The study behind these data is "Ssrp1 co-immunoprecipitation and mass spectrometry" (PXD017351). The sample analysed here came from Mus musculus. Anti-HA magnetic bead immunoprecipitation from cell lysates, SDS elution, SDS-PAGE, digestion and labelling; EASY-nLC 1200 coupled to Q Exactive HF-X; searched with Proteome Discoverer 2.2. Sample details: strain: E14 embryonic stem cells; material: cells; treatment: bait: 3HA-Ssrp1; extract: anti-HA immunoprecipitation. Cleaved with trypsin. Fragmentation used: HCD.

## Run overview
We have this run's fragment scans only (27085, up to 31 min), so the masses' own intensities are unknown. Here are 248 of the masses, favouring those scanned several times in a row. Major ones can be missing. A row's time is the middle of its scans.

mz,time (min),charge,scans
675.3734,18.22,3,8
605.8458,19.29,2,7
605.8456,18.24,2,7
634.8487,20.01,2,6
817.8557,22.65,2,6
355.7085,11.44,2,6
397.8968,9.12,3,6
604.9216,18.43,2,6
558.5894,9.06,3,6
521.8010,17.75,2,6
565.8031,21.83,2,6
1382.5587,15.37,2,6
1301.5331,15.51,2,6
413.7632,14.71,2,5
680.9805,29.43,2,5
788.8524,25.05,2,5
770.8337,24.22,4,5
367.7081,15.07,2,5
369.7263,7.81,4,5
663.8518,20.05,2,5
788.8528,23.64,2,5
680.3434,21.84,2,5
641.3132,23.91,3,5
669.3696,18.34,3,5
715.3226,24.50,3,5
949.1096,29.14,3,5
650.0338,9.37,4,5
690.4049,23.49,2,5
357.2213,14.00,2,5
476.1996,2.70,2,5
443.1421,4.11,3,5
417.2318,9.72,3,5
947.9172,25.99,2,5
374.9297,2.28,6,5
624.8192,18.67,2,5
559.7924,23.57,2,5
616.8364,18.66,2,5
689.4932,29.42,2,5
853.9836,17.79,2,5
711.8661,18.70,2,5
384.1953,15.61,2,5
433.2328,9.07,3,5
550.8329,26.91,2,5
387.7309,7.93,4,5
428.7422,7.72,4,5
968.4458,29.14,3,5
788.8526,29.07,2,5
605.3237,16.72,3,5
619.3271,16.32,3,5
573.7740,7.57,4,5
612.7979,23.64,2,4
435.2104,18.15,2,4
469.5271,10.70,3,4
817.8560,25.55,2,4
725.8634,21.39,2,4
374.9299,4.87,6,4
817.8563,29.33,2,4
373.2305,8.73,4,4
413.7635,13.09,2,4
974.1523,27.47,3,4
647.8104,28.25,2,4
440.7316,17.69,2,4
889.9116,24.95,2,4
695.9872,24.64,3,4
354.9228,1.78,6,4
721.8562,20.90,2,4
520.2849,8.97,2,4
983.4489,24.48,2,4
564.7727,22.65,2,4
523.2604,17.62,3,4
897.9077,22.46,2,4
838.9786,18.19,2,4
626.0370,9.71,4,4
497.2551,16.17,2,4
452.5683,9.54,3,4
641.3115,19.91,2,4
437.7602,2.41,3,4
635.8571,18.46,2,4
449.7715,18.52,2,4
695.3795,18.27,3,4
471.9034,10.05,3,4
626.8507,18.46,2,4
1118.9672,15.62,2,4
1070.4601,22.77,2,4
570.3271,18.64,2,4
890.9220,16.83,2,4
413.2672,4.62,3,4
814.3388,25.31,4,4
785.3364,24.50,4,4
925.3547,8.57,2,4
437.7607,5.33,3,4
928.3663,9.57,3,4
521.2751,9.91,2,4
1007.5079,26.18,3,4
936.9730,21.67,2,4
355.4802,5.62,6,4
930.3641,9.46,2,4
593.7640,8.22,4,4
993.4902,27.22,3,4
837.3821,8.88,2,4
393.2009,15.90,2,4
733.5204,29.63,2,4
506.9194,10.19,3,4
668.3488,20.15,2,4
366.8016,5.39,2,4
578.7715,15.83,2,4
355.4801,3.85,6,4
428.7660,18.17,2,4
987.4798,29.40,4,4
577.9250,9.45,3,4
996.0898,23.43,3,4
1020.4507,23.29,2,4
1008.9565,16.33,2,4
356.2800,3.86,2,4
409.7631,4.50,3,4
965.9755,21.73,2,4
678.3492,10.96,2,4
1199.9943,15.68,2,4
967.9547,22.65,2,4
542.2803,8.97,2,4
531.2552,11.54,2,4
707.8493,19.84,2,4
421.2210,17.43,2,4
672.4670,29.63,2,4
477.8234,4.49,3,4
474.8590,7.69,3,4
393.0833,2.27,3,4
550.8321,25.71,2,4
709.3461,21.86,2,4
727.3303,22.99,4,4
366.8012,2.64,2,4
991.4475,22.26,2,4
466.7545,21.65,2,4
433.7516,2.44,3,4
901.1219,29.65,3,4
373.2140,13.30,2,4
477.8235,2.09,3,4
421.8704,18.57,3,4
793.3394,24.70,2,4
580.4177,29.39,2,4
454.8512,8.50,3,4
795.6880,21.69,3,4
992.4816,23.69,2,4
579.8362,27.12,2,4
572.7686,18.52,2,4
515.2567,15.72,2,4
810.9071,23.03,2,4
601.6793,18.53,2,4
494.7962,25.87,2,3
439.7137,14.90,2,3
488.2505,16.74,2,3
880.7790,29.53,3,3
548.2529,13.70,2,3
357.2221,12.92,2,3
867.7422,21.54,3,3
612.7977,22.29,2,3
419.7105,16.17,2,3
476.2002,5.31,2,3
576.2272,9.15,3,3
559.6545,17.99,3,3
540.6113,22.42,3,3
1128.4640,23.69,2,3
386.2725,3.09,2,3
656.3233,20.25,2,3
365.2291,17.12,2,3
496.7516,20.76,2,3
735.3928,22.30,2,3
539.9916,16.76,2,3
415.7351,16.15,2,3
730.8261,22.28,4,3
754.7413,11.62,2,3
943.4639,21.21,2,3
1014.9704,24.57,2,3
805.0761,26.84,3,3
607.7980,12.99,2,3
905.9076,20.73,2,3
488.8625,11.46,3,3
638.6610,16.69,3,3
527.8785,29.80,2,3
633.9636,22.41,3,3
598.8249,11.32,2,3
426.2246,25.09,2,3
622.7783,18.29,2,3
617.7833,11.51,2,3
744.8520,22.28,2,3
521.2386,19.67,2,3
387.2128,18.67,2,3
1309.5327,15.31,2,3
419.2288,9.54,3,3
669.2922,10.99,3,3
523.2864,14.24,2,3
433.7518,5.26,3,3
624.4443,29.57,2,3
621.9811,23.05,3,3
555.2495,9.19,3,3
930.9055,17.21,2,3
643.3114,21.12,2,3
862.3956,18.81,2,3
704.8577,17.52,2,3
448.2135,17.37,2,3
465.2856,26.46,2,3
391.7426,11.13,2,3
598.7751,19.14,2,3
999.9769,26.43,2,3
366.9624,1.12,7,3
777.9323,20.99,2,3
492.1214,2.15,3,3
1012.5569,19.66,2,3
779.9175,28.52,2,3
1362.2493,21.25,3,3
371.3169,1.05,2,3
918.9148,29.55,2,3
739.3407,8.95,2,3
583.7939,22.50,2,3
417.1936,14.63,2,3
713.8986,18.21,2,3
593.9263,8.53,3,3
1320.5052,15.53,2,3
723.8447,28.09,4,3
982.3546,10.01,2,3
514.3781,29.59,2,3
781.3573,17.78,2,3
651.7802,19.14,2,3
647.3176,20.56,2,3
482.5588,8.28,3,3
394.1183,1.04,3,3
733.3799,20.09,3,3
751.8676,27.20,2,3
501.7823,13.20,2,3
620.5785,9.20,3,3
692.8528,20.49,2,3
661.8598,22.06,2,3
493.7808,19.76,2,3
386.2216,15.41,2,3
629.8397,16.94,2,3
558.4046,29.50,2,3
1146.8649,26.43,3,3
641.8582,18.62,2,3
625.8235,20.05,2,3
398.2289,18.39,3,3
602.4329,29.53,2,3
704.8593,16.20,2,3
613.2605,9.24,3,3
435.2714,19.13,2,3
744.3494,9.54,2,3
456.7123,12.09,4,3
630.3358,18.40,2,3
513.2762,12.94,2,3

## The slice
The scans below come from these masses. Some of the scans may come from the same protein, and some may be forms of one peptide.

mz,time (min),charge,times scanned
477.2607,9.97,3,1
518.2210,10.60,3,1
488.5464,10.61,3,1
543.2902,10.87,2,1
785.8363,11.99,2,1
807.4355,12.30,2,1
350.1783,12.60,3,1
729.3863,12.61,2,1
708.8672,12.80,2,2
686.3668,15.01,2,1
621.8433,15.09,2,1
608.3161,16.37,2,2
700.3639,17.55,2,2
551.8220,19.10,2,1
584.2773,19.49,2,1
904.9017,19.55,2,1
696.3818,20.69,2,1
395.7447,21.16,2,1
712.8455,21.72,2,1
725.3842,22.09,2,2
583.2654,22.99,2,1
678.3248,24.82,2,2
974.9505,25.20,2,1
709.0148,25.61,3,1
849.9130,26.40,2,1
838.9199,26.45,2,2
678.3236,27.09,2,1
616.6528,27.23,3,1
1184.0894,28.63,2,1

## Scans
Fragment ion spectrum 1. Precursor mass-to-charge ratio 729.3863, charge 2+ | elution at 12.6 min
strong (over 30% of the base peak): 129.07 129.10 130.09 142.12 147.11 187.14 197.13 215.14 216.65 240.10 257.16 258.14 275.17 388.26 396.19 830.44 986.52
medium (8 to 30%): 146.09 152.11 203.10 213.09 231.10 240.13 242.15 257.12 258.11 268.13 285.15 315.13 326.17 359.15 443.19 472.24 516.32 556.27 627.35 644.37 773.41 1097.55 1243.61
Candidates, best first:
1) LTEQK(fo)GEQQIQK, 0.90
Source protein: FACT complex subunit SPT16 (Supt16h, Q920B9)
Fragment ions: 129.10 [y1-H2O], 130.09 [y1-NH3], 147.11 [y1], 187.14 [a2], 197.13 [b2-H2O], 203.10 [TE-CO internal], 213.09 [TE-H2O internal], 215.14 [b2], 231.10 [TE internal], 240.10 [EQ-H2O internal], 242.15 [QI internal], 257.12 [QQ internal], 257.16 [y2-H2O], 258.11 [EQ internal], 258.14 [y2-NH3], 275.17 [y2], 285.15 [QK(fo) internal], 315.13 [GEQ internal], 326.17 [b3-H2O], 359.15 [TEQ internal], 388.26 [y3], 443.19 [GEQQ internal], 472.24 [b4], 516.32 [y4], 627.35 [y5-NH3], 644.37 [y5], 773.41 [y6], 830.44 [y7], 986.52 [y8], 1097.55 [y9-NH3], 1243.61 [y10]

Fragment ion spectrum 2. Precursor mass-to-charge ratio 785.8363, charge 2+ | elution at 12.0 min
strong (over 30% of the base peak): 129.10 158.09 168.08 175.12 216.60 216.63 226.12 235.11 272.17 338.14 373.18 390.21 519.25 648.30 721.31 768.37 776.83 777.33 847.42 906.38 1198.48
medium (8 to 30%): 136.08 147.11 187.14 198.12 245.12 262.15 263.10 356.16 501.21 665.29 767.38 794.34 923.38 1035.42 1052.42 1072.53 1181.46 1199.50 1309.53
Candidates, best first:
1) ESRYEEEEEQSR, 0.99
Source protein: FACT complex subunit SPT16 (Supt16h, Q920B9)
Fragment ions: 136.08 [imm(Y)], 158.09 [y1-NH3], 175.12 [y1], 245.12 [y2-NH3], 262.15 [y2], 356.16 [b3-NH3], 373.18 [b3], 390.21 [y3], 519.25 [y4], 648.30 [y5], 665.29 [b5], 721.31 [y11²⁺], 776.83 [precursor-H2O²⁺], 777.33 [y6], 794.34 [b6], 906.38 [y7], 923.38 [b7], 1035.42 [y8], 1052.42 [b8], 1181.46 [b9], 1198.48 [y9], 1309.53 [b10]

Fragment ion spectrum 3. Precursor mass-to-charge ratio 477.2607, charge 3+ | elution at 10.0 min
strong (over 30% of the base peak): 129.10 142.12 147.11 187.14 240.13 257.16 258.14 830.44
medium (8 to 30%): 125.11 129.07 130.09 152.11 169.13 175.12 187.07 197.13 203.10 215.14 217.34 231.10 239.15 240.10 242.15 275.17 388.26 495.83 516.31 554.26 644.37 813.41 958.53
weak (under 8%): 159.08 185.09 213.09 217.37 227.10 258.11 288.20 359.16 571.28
Against scan 1, this peptide measures about 28.00 Da lighter. Recurring here: that scan's b2, y1, y2, y3, y4, y5 and y7. Shifted by that mass: scan 1's y8 to 958.53.
Candidates, best first:
1) LTEQKGEQQIQK, 0.99
Source protein: FACT complex subunit SPT16 (Supt16h, Q920B9)
Fragment ions: 129.10 [y1-H2O], 130.09 [y1-NH3], 147.11 [y1], 187.14 [a2], 197.13 [b2-H2O], 215.14 [b2], 257.16 [y2-H2O], 258.14 [y2-NH3], 275.17 [y2], 359.16 [TEQ internal], 388.26 [y3], 516.31 [y4], 644.37 [y5], 813.41 [y7-NH3], 830.44 [y7], 958.53 [y8]

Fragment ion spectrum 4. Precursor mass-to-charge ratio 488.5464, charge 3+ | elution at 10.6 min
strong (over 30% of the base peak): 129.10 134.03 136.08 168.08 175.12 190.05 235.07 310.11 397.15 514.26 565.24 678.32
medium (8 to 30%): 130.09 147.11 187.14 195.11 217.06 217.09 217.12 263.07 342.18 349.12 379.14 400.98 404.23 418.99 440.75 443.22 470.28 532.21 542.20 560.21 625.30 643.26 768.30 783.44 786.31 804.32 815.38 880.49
Candidates, best first:
1) C[+58.0055]TKEEHLC[+58.0055]TQR, 0.90
Source protein: Tropomyosin 3, related sequence 7 (Tpm3-rs7, D3Z2H9)
Fragment ions: 134.03 [a1], 175.12 [y1], 235.07 [a2], 263.07 [b2], 404.23 [y3], 565.24 [y4], 678.32 [y5], 768.30 [b6-H2O], 786.31 [b6], 815.38 [y6]

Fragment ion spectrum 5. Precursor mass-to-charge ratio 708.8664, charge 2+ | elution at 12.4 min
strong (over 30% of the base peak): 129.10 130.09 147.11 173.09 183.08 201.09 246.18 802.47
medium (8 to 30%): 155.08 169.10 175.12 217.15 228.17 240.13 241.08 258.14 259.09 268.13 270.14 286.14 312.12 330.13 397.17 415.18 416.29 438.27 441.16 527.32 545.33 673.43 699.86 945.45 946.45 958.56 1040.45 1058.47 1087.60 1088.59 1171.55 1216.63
Candidates, best first:
1) EAEEK(fo)EKEGIVK, 0.90
Source protein: FACT complex subunit SPT16 (Supt16h, Q920B9)
Fragment ions: 129.10 [y1-H2O], 130.09 [y1-NH3], 147.11 [y1], 173.09 [a2], 183.08 [b2-H2O], 201.09 [b2], 228.17 [y2-H2O], 240.13 [EK-H2O internal], 241.08 [EE-H2O internal], 246.18 [y2], 258.14 [EK internal], 259.09 [EE internal], 268.13 [EK(fo)-H2O internal], 286.14 [EK(fo) internal], 312.12 [b3-H2O], 330.13 [b3], 397.17 [EEK(fo)-H2O internal], 415.18 [EEK(fo) internal], 416.29 [y4], 441.16 [b4-H2O], 527.32 [y5-H2O], 545.33 [y5], 673.43 [y6], 699.86 [precursor-H2O²⁺], 802.47 [y7], 958.56 [y8], 1040.45 [b9-H2O], 1058.47 [b9], 1087.60 [y9], 1171.55 [b10], 1216.63 [y10]

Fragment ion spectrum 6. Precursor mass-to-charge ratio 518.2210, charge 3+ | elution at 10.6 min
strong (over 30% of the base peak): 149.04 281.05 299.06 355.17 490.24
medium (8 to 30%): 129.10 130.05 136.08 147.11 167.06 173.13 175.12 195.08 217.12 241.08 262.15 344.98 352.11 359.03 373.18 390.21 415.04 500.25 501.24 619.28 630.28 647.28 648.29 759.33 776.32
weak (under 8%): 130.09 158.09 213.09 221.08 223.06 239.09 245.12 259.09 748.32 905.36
Candidates, best first:
1) ESRYE(-h2o)EEEEQSR, 0.25
2) ES(-h2o)RYEEEEEQSR, 0.15
3) ESRYEE(-h2o)EEEQSR, 0.15
4) ESRYEEE(-h2o)EEQSR, 0.10
Localization is not certain.
Source protein: FACT complex subunit SPT16 (Supt16h, Q920B9), if the peptide is right
Fragment ions under the best match: 136.08 [imm(Y)], 158.09 [y1-NH3], 175.12 [y1], 245.12 [y2-NH3], 262.15 [y2], 355.17 [b3-H2O], 373.18 [b3], 390.21 [y3], 501.24 [y4-H2O], 619.28 [a5], 630.28 [y5-H2O], 647.28 [b5], 648.29 [y5], 748.32 [a6], 759.33 [y6-H2O], 776.32 [b6], 905.36 [b7]

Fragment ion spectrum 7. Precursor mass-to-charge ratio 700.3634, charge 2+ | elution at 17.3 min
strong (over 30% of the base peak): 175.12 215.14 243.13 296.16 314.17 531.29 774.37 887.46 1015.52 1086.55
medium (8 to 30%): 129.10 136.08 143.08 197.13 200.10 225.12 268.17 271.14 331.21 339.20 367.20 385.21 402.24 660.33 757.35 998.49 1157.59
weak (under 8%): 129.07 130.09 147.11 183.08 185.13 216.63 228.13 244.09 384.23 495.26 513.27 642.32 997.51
Candidates, best first:
1) ELAAQLNEEAK(fo)R, 0.90
Source protein: FACT complex subunit SPT16 (Supt16h, Q920B9)
Fragment ions: 143.08 [AA internal], 175.12 [y1], 185.13 [LA internal], 200.10 [AQ internal], 215.14 [a2], 225.12 [b2-H2O], 228.13 [LN internal], 243.13 [b2], 244.09 [NE internal], 271.14 [AAQ internal], 296.16 [b3-H2O], 314.17 [b3], 331.21 [y2], 367.20 [b4-H2O], 384.23 [LAAQ internal], 385.21 [b4], 402.24 [y3], 495.26 [b5-H2O], 531.29 [y4], 642.32 [y5-H2O], 660.33 [y5], 757.35 [y6-NH3], 774.37 [y6], 887.46 [y7], 997.51 [y8-H2O], 1015.52 [y8], 1086.55 [y9], 1157.59 [y10]

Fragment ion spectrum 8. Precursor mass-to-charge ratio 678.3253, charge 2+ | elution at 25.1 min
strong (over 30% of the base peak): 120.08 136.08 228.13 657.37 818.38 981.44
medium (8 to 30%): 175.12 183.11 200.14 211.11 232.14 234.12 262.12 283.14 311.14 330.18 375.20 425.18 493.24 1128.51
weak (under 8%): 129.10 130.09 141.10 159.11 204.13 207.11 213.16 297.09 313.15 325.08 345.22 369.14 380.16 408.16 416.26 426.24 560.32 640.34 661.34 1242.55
Candidates, best first:
1) INFYC[+58.0055]PGSALGR, 0.90
Source protein: FACT complex subunit SPT16 (Supt16h, Q920B9)
Fragment ions: 120.08 [imm(F)], 136.08 [imm(Y)], 175.12 [y1], 200.14 [a2], 211.11 [b2-NH3], 228.13 [b2], 232.14 [y2], 234.12 [NF-CO internal], 262.12 [NF internal], 283.14 [FY-CO internal], 297.09 [YC[+58.0055]-CO internal], 311.14 [FY internal], 313.15 [PGSA internal], 325.08 [YC[+58.0055] internal], 345.22 [y3], 375.20 [b3], 416.26 [y4], 425.18 [NFY internal], 426.24 [PGSAL internal], 560.32 [y6], 640.34 [y7-NH3], 657.37 [y7], 818.38 [y8], 981.44 [y9], 1128.51 [y10], 1242.55 [y11]

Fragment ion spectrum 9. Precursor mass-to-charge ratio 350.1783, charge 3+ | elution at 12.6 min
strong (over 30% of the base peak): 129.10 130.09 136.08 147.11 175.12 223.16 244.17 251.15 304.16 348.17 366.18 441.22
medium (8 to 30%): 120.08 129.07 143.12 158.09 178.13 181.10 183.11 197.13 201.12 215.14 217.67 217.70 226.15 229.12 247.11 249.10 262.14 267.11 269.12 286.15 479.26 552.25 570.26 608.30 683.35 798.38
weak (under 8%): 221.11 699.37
Candidates, best first:
1) HLDLEHER, 0.99
Source protein: Myb/SANT-like DNA-binding domain-containing protein 4 (Msantd4, Q91YU3)
Fragment ions: 158.09 [y1-NH3], 175.12 [y1], 201.12 [LD-CO internal], 221.11 [y3²⁺], 223.16 [a2], 229.12 [LD internal], 249.10 [EH-H2O internal], 251.15 [b2], 267.11 [EH internal], 286.15 [y2-H2O], 304.16 [y2], 348.17 [b3-H2O], 366.18 [b3], 441.22 [y3], 479.26 [b4], 552.25 [y4-H2O], 570.26 [y4], 608.30 [b5], 683.35 [y5], 798.38 [y6]

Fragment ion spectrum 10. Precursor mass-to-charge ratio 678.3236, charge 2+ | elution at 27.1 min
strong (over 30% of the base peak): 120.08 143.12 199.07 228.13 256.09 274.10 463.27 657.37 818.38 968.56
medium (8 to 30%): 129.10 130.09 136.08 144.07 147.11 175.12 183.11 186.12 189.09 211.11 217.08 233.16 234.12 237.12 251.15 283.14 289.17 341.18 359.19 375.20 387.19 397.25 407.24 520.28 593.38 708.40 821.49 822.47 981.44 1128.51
Same precursor as scan 8, but 2 min later. Recurring here: scan 8's b2, b3, y1, y7, y8, y9 and y10.
Candidates, best first:
1) INFYC[+58.0055]PGSALGR, 0.90
Source protein: FACT complex subunit SPT16 (Supt16h, Q920B9)
Fragment ions: 120.08 [imm(F)], 136.08 [imm(Y)], 175.12 [y1], 211.11 [b2-NH3], 228.13 [b2], 375.20 [b3], 657.37 [y7], 818.38 [y8], 981.44 [y9], 1128.51 [y10]

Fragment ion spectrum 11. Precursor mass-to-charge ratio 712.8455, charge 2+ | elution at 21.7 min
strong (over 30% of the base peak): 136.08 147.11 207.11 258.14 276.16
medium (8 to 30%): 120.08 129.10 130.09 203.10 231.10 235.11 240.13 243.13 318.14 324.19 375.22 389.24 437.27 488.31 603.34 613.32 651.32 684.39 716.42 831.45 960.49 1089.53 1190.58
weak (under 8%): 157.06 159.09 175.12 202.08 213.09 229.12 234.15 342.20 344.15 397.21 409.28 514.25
Candidates, best first:
1) AYTEEDLDLVEK, 0.99
Source protein: C-1-tetrahydrofolate synthase, cytoplasmic (Mthfd1, Q922D8)
Fragment ions: 129.10 [y1-H2O], 130.09 [y1-NH3], 136.08 [imm(Y)], 147.11 [y1], 203.10 [TE-CO internal], 207.11 [a2], 213.09 [TE-H2O internal], 229.12 [DL internal], 231.10 [TE internal], 235.11 [b2], 258.14 [y2-H2O], 276.16 [y2], 318.14 [b3-H2O], 342.20 [LDL internal], 344.15 [DLD internal], 375.22 [y3], 488.31 [y4], 603.34 [y5], 716.42 [y6], 831.45 [y7], 960.49 [y8], 1089.53 [y9], 1190.58 [y10]

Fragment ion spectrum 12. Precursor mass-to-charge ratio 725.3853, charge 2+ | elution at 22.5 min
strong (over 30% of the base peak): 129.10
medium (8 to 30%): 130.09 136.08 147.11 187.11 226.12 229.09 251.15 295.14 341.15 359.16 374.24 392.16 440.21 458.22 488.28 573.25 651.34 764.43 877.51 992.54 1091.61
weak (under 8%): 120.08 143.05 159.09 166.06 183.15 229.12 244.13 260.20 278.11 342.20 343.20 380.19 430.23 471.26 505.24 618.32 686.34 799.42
Candidates, best first:
1) GDK(cm)VDILYNNIK, 0.70
Source protein: FACT complex subunit SPT16 (Supt16h, Q920B9), if the peptide is right
Fragment ions: 129.10 [y1-H2O], 130.09 [y1-NH3], 136.08 [imm(Y)], 147.11 [y1], 229.09 [NN internal], 229.12 [DI internal], 260.20 [y2], 278.11 [YN internal], 341.15 [b3-H2O], 342.20 [DIL internal], 359.16 [b3], 374.24 [y3], 392.16 [YNN internal], 430.23 [a4], 440.21 [b4-H2O], 458.22 [b4], 471.26 [y4-NH3], 488.28 [y4], 505.24 [LYNN internal], 573.25 [b5], 651.34 [y5], 686.34 [b6], 764.43 [y6], 799.42 [b7], 877.51 [y7], 992.54 [y8], 1091.61 [y9]

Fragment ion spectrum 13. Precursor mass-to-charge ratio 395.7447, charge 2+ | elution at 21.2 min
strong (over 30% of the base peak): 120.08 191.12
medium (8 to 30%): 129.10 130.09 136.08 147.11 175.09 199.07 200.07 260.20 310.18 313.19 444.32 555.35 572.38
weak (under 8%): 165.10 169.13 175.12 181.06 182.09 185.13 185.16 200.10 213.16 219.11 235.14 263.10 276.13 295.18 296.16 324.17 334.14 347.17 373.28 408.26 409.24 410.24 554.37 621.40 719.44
Candidates, best first:
1) AFQALIK, 0.99
Source protein: p53 tumor suppressor (Q9JLE0)
Fragment ions: 120.08 [imm(F)], 129.10 [y1-H2O], 130.09 [y1-NH3], 147.11 [y1], 185.13 [AL internal], 191.12 [a2], 200.10 [QA internal], 219.11 [b2], 260.20 [y2], 276.13 [FQ internal], 313.19 [QAL internal], 347.17 [b3], 373.28 [y3], 444.32 [y4], 555.35 [y5-NH3], 572.38 [y5], 719.44 [y6]

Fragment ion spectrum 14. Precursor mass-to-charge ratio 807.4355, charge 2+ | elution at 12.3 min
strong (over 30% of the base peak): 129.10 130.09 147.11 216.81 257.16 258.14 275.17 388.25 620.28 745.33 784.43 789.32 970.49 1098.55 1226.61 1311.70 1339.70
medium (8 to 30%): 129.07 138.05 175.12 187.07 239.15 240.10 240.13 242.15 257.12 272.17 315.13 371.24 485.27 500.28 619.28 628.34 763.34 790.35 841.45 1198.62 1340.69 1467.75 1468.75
Against scan 1, this peptide measures about 156.10 Da heavier. The peaks in common include scan 1's y1, y2 and y3. Moved by the same mass: scan 1's b2 to 371.24 (b3 here), b4 to 628.34 (b5 here).
Candidates, best first:
1) RLTEQK(fo)GEQQIQK, 0.90
Source protein: FACT complex subunit SPT16 (Supt16h, Q920B9)
Fragment ions: 129.10 [y1-H2O], 130.09 [y1-NH3], 147.11 [y1], 187.07 [GE internal], 242.15 [QI internal], 257.12 [QQ internal], 257.16 [y2-H2O], 258.14 [y2-NH3], 275.17 [y2], 315.13 [GEQ internal], 371.24 [b3], 388.25 [y3], 500.28 [b4], 628.34 [b5], 784.43 [b6], 841.45 [b7], 970.49 [b8], 1098.55 [b9], 1198.62 [a10], 1226.61 [b10], 1311.70 [a11], 1339.70 [b11], 1467.75 [b12], 1468.75 [b12 M+1]

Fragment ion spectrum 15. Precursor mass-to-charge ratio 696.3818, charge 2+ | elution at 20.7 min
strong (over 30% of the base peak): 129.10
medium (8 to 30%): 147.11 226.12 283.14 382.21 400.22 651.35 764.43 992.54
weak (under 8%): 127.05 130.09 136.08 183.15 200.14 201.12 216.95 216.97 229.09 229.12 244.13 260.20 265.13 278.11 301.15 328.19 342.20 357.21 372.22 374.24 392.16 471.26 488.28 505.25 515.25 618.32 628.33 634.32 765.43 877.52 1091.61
Candidates, best first:
1) GDKVDILYNNIK, 0.99
Source protein: FACT complex subunit SPT16 (Supt16h, Q920B9)
Fragment ions: 129.10 [y1-H2O], 130.09 [y1-NH3], 136.08 [imm(Y)], 147.11 [y1], 201.12 [DI-CO internal], 229.09 [NN internal], 229.12 [DI internal], 244.13 [DK internal], 260.20 [y2], 278.11 [YN internal], 283.14 [b3-H2O], 301.15 [b3], 328.19 [VDI internal], 342.20 [DIL internal], 357.21 [y3-NH3], 372.22 [a4], 374.24 [y3], 382.21 [b4-H2O], 392.16 [YNN internal], 400.22 [b4], 471.26 [y4-NH3], 488.28 [y4], 515.25 [b5], 628.33 [b6], 634.32 [y5-NH3], 651.35 [y5], 764.43 [y6], 877.52 [y7], 992.54 [y8], 1091.61 [y9]

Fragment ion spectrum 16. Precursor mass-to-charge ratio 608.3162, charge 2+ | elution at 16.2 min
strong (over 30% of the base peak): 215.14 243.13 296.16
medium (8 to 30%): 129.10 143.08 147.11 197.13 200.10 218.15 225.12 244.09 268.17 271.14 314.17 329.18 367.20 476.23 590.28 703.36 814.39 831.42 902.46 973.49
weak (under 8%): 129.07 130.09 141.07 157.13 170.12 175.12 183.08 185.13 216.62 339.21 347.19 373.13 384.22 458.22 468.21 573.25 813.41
Against scan 7, the neutral mass is about 184.09 Da lighter. Shared peaks include that scan's b2 and b3. Moved by the same mass: that scan's y2 to 147.11 (y1 here), y3 to 218.15 (y2 here), y4 to 347.19 (y3 here), y5 to 476.23 (y4 here), y6 to 590.28 (y5 here).
Candidates, best first:
1) ELAAQLNEEAK, 0.99
Source protein: FACT complex subunit SPT16 (Supt16h, Q920B9)
Fragment ions: 129.10 [y1-H2O], 130.09 [y1-NH3], 143.08 [AA internal], 147.11 [y1], 157.13 [LA-CO internal], 185.13 [LA internal], 200.10 [AQ internal], 215.14 [a2], 218.15 [y2], 225.12 [b2-H2O], 243.13 [b2], 244.09 [NE internal], 271.14 [AAQ internal], 296.16 [b3-H2O], 314.17 [b3], 329.18 [y3-H2O], 347.19 [y3], 367.20 [b4-H2O], 373.13 [NEE internal], 384.22 [LAAQ internal], 458.22 [y4-H2O], 476.23 [y4], 573.25 [y5-NH3], 590.28 [y5], 703.36 [y6], 813.41 [y7-H2O], 814.39 [y7-NH3], 831.42 [y7], 902.46 [y8], 973.49 [y9]

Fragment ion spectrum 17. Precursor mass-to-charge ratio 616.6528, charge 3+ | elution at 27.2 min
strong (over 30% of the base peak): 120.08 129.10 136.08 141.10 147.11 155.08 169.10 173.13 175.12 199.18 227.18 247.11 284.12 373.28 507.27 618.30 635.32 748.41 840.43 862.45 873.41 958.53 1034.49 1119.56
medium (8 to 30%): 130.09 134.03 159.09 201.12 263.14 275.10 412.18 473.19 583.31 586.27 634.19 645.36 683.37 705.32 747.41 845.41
Candidates, best first:
1) APGEQTVPALNLQNAFR with a sodium ion in place of a proton (+21.982 Da); the site is not settled, 0.90
Source protein: FACT complex subunit SPT16 (Supt16h, Q920B9)
Fragment ions: 120.08 [imm(F)], 141.10 [a2], 169.10 [b2], 175.12 [y1], 507.27 [y4], 618.30 [y5-NH3], 635.32 [y5], 705.32 [b7], 748.41 [y6], 840.43 [y15²⁺], 845.41 [y7-NH3], 862.45 [y7], 873.41 [b9]

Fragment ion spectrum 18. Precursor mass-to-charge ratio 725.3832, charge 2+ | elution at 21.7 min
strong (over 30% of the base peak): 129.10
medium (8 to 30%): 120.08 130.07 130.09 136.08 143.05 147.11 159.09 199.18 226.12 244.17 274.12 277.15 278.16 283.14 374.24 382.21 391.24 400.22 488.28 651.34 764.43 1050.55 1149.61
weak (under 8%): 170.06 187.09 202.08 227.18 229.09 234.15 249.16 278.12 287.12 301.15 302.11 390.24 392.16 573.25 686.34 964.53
Candidates, best first: unassigned

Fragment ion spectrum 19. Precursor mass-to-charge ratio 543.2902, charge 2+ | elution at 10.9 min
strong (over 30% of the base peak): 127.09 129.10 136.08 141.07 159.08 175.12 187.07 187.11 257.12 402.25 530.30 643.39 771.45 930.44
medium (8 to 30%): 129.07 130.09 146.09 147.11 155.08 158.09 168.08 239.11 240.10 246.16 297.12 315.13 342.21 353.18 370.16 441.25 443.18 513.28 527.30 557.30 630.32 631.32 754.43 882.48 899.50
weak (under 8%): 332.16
Candidates, best first:
1) GEQQIQK(fo)AR, 0.90
Source protein: FACT complex subunit SPT16 (Supt16h, Q920B9)
Fragment ions: 158.09 [y1-NH3], 159.08 [a2], 175.12 [y1], 187.07 [b2], 246.16 [y2], 257.12 [QQ internal], 297.12 [b3-H2O], 315.13 [b3], 402.25 [y3], 443.18 [b4], 513.28 [y4-NH3], 530.30 [y4], 643.39 [y5], 754.43 [y6-NH3], 771.45 [y6], 882.48 [y7-NH3], 899.50 [y7]

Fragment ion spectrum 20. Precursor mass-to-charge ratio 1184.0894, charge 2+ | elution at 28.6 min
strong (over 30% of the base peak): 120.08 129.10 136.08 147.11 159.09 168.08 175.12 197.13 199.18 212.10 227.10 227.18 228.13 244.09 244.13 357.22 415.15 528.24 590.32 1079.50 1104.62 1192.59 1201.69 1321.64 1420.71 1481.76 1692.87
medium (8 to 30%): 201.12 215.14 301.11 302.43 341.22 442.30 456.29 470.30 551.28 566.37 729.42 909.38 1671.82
Candidates, best first: no peptide assigned

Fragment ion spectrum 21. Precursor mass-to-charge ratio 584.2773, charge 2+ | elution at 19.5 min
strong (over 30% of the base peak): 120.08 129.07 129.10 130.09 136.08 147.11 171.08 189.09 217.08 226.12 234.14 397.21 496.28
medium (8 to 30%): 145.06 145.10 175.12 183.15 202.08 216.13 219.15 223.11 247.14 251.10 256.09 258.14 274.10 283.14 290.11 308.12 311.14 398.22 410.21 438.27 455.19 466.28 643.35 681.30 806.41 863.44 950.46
Candidates, best first: unidentified

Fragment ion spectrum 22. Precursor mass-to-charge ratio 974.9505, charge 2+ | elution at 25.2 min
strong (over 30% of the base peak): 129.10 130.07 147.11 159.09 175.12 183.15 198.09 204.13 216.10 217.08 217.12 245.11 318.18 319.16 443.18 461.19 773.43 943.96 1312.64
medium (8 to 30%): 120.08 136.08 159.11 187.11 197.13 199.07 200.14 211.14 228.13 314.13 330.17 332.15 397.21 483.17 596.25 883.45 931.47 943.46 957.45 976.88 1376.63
Candidates, best first: unidentified

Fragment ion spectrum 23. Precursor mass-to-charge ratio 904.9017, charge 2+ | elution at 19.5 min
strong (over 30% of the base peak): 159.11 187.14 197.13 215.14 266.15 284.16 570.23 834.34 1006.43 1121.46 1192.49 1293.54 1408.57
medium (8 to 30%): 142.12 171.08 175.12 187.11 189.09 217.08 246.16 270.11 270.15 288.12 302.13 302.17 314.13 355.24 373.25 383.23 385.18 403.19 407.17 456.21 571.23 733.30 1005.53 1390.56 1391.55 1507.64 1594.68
Candidates, best first:
1) ITSVDTADTATYYC[+58.0055]AR, 0.90
Source protein: Immunoglobulin heavy variable V8-12 (Ighv8-12, A0A0G2JDE1)
Fragment ions: 159.11 [SV-CO internal], 171.08 [TS-H2O internal], 175.12 [y1], 187.11 [SV internal], 187.14 [a2], 189.09 [TS internal], 197.13 [b2-H2O], 215.14 [b2], 217.08 [DT internal], 246.16 [y2], 270.11 [DTA-H2O internal], 284.16 [b3-H2O], 288.12 [DTA internal], 302.13 [SVD internal], 302.17 [b3], 383.23 [b4-H2O], 407.17 [y3], 570.23 [y4], 733.30 [y5], 834.34 [y6], 1006.43 [y8], 1121.46 [y9], 1192.49 [y10], 1293.54 [y11], 1390.56 [y12-H2O], 1391.55 [y12-NH3], 1408.57 [y12], 1507.64 [y13], 1594.68 [y14]

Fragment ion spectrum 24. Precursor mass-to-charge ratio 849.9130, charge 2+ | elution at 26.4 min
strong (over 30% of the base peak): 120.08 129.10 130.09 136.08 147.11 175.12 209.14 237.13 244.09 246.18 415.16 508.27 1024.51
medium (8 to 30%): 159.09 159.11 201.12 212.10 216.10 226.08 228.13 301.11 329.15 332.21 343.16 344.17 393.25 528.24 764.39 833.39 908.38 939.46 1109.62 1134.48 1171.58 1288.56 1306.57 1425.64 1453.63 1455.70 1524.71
Candidates, best first:
1) NEGNIFPNPEATFVK with a sodium ion in place of a proton (+21.982 Da); the site is not settled, 0.90
Source protein: FACT complex subunit SPT16 (Supt16h, Q920B9)
Fragment ions: 120.08 [imm(F)], 129.10 [y1-H2O], 130.09 [y1-NH3], 147.11 [y1], 212.10 [PN internal], 216.10 [a2], 226.08 [b2-H2O], 228.13 [NI internal], 244.09 [b2], 246.18 [y2], 301.11 [b3], 393.25 [y3], 415.16 [b4], 528.24 [b5], 1024.51 [y9], 1134.48 [b10], 1171.58 [y10], 1288.56 [b12-H2O], 1306.57 [b12], 1425.64 [a13], 1453.63 [b13], 1455.70 [y13]

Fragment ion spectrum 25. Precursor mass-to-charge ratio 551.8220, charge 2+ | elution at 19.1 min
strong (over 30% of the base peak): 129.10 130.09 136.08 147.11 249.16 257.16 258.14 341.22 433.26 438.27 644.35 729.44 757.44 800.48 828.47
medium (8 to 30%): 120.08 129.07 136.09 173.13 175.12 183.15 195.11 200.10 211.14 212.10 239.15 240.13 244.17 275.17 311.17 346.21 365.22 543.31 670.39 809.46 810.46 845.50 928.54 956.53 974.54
Candidates, best first:
1) YIRPNIAQK, 0.99
Source protein: FACT complex subunit SPT16 (Supt16h, Q920B9)
Fragment ions: 129.10 [y1-H2O], 130.09 [y1-NH3], 136.08 [imm(Y)], 147.11 [y1], 200.10 [AQ internal], 212.10 [PN internal], 249.16 [a2], 257.16 [y2-H2O], 258.14 [y2-NH3], 275.17 [y2], 346.21 [y3], 433.26 [b3], 543.31 [precursor-NH3²⁺], 644.35 [b5], 670.39 [y6], 729.44 [a6], 757.44 [b6], 800.48 [a7], 809.46 [y7-NH3], 810.46 [b7-H2O], 828.47 [b7], 928.54 [a8], 956.53 [b8]

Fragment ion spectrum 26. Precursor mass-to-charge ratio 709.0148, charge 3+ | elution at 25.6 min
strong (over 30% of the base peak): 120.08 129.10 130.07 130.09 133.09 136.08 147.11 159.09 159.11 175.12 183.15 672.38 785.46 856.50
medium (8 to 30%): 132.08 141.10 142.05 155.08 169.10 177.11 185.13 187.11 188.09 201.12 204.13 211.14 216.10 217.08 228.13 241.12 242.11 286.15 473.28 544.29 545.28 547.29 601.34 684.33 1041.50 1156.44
Candidates, best first:
1) C[+58.0055]THWAEGGQGALALAQAVQR, 0.90
Source protein: C-1-tetrahydrofolate synthase, cytoplasmic (Mthfd1, Q922D8)
Fragment ions: 159.09 [imm(W)], 175.12 [y1], 286.15 [y2-NH3], 473.28 [y4], 601.34 [y5], 672.38 [y6], 785.46 [y7], 856.50 [y8], 1156.44 [b11]

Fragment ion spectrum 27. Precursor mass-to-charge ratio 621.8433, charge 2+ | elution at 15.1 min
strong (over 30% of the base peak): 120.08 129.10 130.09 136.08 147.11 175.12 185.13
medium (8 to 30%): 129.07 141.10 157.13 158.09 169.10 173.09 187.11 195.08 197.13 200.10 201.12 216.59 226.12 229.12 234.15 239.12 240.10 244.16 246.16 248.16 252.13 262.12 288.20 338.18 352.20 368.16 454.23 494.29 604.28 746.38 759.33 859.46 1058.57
Candidates, best first:
1) LAAQLNEEAKR, 0.70
Source protein: FACT complex subunit SPT16 (Supt16h, Q920B9), if the peptide is right
Fragment ions: 157.13 [a2], 158.09 [y1-NH3], 175.12 [y1], 185.13 [b2], 746.38 [y6], 859.46 [y7], 1058.57 [y9]

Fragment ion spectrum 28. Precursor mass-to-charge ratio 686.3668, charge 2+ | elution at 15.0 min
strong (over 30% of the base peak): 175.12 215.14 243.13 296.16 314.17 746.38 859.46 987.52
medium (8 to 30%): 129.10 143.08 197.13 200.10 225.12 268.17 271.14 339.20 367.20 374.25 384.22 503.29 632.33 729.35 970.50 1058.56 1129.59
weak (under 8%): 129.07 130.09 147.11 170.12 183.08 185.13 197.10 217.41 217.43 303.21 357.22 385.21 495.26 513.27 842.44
Against scan 7, this peptide measures about 27.99 Da lighter. Recurring here: that scan's b2, b3, b4 and y1. Shifted by that mass: that scan's y2 to 303.21, y3 to 374.25, y4 to 503.29, y5 to 632.33, y6 to 746.38.
Candidates, best first:
1) ELAAQLNEEAKR, 0.99
Source protein: FACT complex subunit SPT16 (Supt16h, Q920B9)
Fragment ions: 143.08 [AA internal], 175.12 [y1], 185.13 [LA internal], 200.10 [AQ internal], 215.14 [a2], 225.12 [b2-H2O], 243.13 [b2], 271.14 [AAQ internal], 296.16 [b3-H2O], 303.21 [y2], 314.17 [b3], 367.20 [b4-H2O], 374.25 [y3], 384.22 [LAAQ internal], 385.21 [b4], 495.26 [b5-H2O], 503.29 [y4], 513.27 [b5], 632.33 [y5], 729.35 [y6-NH3], 746.38 [y6], 842.44 [y7-NH3], 859.46 [y7], 970.50 [y8-NH3], 987.52 [y8], 1058.56 [y9], 1129.59 [y10]

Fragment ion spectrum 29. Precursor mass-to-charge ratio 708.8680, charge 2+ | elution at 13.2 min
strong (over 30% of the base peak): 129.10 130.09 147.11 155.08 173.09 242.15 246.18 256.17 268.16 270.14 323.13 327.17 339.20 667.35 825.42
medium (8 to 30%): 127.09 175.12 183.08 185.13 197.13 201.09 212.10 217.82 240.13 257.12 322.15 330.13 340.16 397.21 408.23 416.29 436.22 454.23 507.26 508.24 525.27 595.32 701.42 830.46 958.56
The same precursor as scan 5. A modification may sit on another residue here, which would move the fragments between the two sites. The peaks in common include scan 5's b2, b3, y1, y2, y4 and y8.
Candidates, best first:
1) EAEEKEK(fo)EGIVK, 0.85
Source protein: FACT complex subunit SPT16 (Supt16h, Q920B9)
Fragment ions: 129.10 [y1-H2O], 130.09 [y1-NH3], 147.11 [y1], 173.09 [a2], 183.08 [b2-H2O], 201.09 [b2], 246.18 [y2], 330.13 [b3], 416.29 [y4], 701.42 [y6], 830.46 [y7], 958.56 [y8]

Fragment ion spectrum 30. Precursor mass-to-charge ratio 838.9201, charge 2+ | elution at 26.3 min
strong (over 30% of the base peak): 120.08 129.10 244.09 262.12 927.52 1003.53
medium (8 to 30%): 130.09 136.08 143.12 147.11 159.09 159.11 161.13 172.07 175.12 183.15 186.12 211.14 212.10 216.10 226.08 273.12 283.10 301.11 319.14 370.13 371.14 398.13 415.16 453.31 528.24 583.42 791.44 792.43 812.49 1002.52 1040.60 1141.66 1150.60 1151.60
Compared with scan 24, the neutral mass is about 21.99 Da lighter. Recurring here: that scan's b2, b3, b4, b5 and y1. Shifted by that mass: that scan's y9 to 1002.52.
Candidates, best first:
1) NEGNIFPNPEATFVK, 0.99
Source protein: FACT complex subunit SPT16 (Supt16h, Q920B9)
Fragment ions: 120.08 [imm(F)], 129.10 [y1-H2O], 130.09 [y1-NH3], 147.11 [y1], 216.10 [a2], 226.08 [b2-H2O], 244.09 [b2], 273.12 [a3], 283.10 [b3-H2O], 301.11 [b3], 398.13 [b4-NH3], 415.16 [b4], 528.24 [b5], 791.44 [y7], 1002.52 [y9]

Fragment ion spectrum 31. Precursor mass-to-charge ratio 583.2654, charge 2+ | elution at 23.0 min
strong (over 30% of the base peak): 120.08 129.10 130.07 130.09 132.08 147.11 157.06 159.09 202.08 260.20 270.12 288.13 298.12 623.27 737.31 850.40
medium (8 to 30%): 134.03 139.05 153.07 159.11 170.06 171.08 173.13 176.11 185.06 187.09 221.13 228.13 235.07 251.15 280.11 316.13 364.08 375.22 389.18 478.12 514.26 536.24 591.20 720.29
Candidates, best first:
1) EWLNSC[+58.0055]DLK, 0.90
Source protein: FACT complex subunit SPT16 (Supt16h, Q920B9)
Fragment ions: 129.10 [y1-H2O], 130.09 [y1-NH3], 147.11 [y1], 159.09 [imm(W)], 202.08 [NS internal], 228.13 [LN internal], 260.20 [y2], 288.13 [a2], 298.12 [b2-H2O], 316.13 [b2], 364.08 [SC[+58.0055]D internal], 375.22 [y3], 478.12 [NSC[+58.0055]D internal], 536.24 [y4], 623.27 [y5], 720.29 [y6-NH3], 737.31 [y6], 850.40 [y7]

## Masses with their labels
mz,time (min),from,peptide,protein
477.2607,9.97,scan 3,LTEQKGEQQIQK,Supt16h
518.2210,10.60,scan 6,ESRYE(-h2o)EEEEQSR (only a guess),"Supt16h, if the peptide is right"
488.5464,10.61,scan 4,C[+58.0055]TKEEHLC[+58.0055]TQR,Tpm3-rs7
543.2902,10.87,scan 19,GEQQIQK(fo)AR,Supt16h
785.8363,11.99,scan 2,ESRYEEEEEQSR,Supt16h
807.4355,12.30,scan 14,RLTEQK(fo)GEQQIQK,Supt16h
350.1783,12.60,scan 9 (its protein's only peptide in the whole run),HLDLEHER,Msantd4 (rests on one peptide)
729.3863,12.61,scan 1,LTEQK(fo)GEQQIQK,Supt16h
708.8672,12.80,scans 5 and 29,EAEEK(fo)EKEGIVK,Supt16h
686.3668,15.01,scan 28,ELAAQLNEEAKR,Supt16h
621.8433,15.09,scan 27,LAAQLNEEAKR (uncertain),"Supt16h, if the peptide is right"
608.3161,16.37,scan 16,ELAAQLNEEAK,Supt16h
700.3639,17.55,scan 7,ELAAQLNEEAK(fo)R,Supt16h
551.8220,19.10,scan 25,YIRPNIAQK,Supt16h
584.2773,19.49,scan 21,unassigned,-
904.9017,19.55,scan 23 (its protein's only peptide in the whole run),ITSVDTADTATYYC[+58.0055]AR,Ighv8-12 (rests on one peptide)
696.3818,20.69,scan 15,GDKVDILYNNIK,Supt16h
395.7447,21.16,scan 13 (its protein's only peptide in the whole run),AFQALIK,p53 tumor suppressor (Q9JLE0) (rests on one peptide)
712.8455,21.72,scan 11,AYTEEDLDLVEK,Mthfd1
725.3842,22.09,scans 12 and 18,GDK(cm)VDILYNNIK (uncertain),"Supt16h, if the peptide is right"
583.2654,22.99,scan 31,EWLNSC[+58.0055]DLK,Supt16h
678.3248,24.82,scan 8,INFYC[+58.0055]PGSALGR,Supt16h
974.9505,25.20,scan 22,unassigned,-
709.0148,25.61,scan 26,C[+58.0055]THWAEGGQGALALAQAVQR,Mthfd1
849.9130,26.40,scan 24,"NEGNIFPNPEATFVK, carrying a sodium ion in place of a proton (+21.982 Da) at an undetermined site",Supt16h
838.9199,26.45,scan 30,NEGNIFPNPEATFVK,Supt16h
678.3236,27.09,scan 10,INFYC[+58.0055]PGSALGR,Supt16h
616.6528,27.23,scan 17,APGEQTVPALNLQNAFR with a sodium ion in place of a proton (+21.982 Da); the site is not settled,Supt16h
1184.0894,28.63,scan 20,unassigned,-

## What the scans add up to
- Scans 1, 2, 3, 5, 7, 8, 10, 14, 15, 16, 17, 19, 24, 25, 28, 29, 30 and 31: 13 peptides of FACT complex subunit SPT16 (Supt16h, Q920B9). These scans cover residues 480-506, 570-596, 607-623, 636-647, 666-674, 694-705, 884-892 and 1003-1014 of its 1047 residues. Scans 6, 12 and 27 may belong here too.
- Scans 11 and 26: 2 peptides of C-1-tetrahydrofolate synthase, cytoplasmic (Mthfd1, Q922D8). These scans cover residues 722-733 and 785-804 of its 935 residues.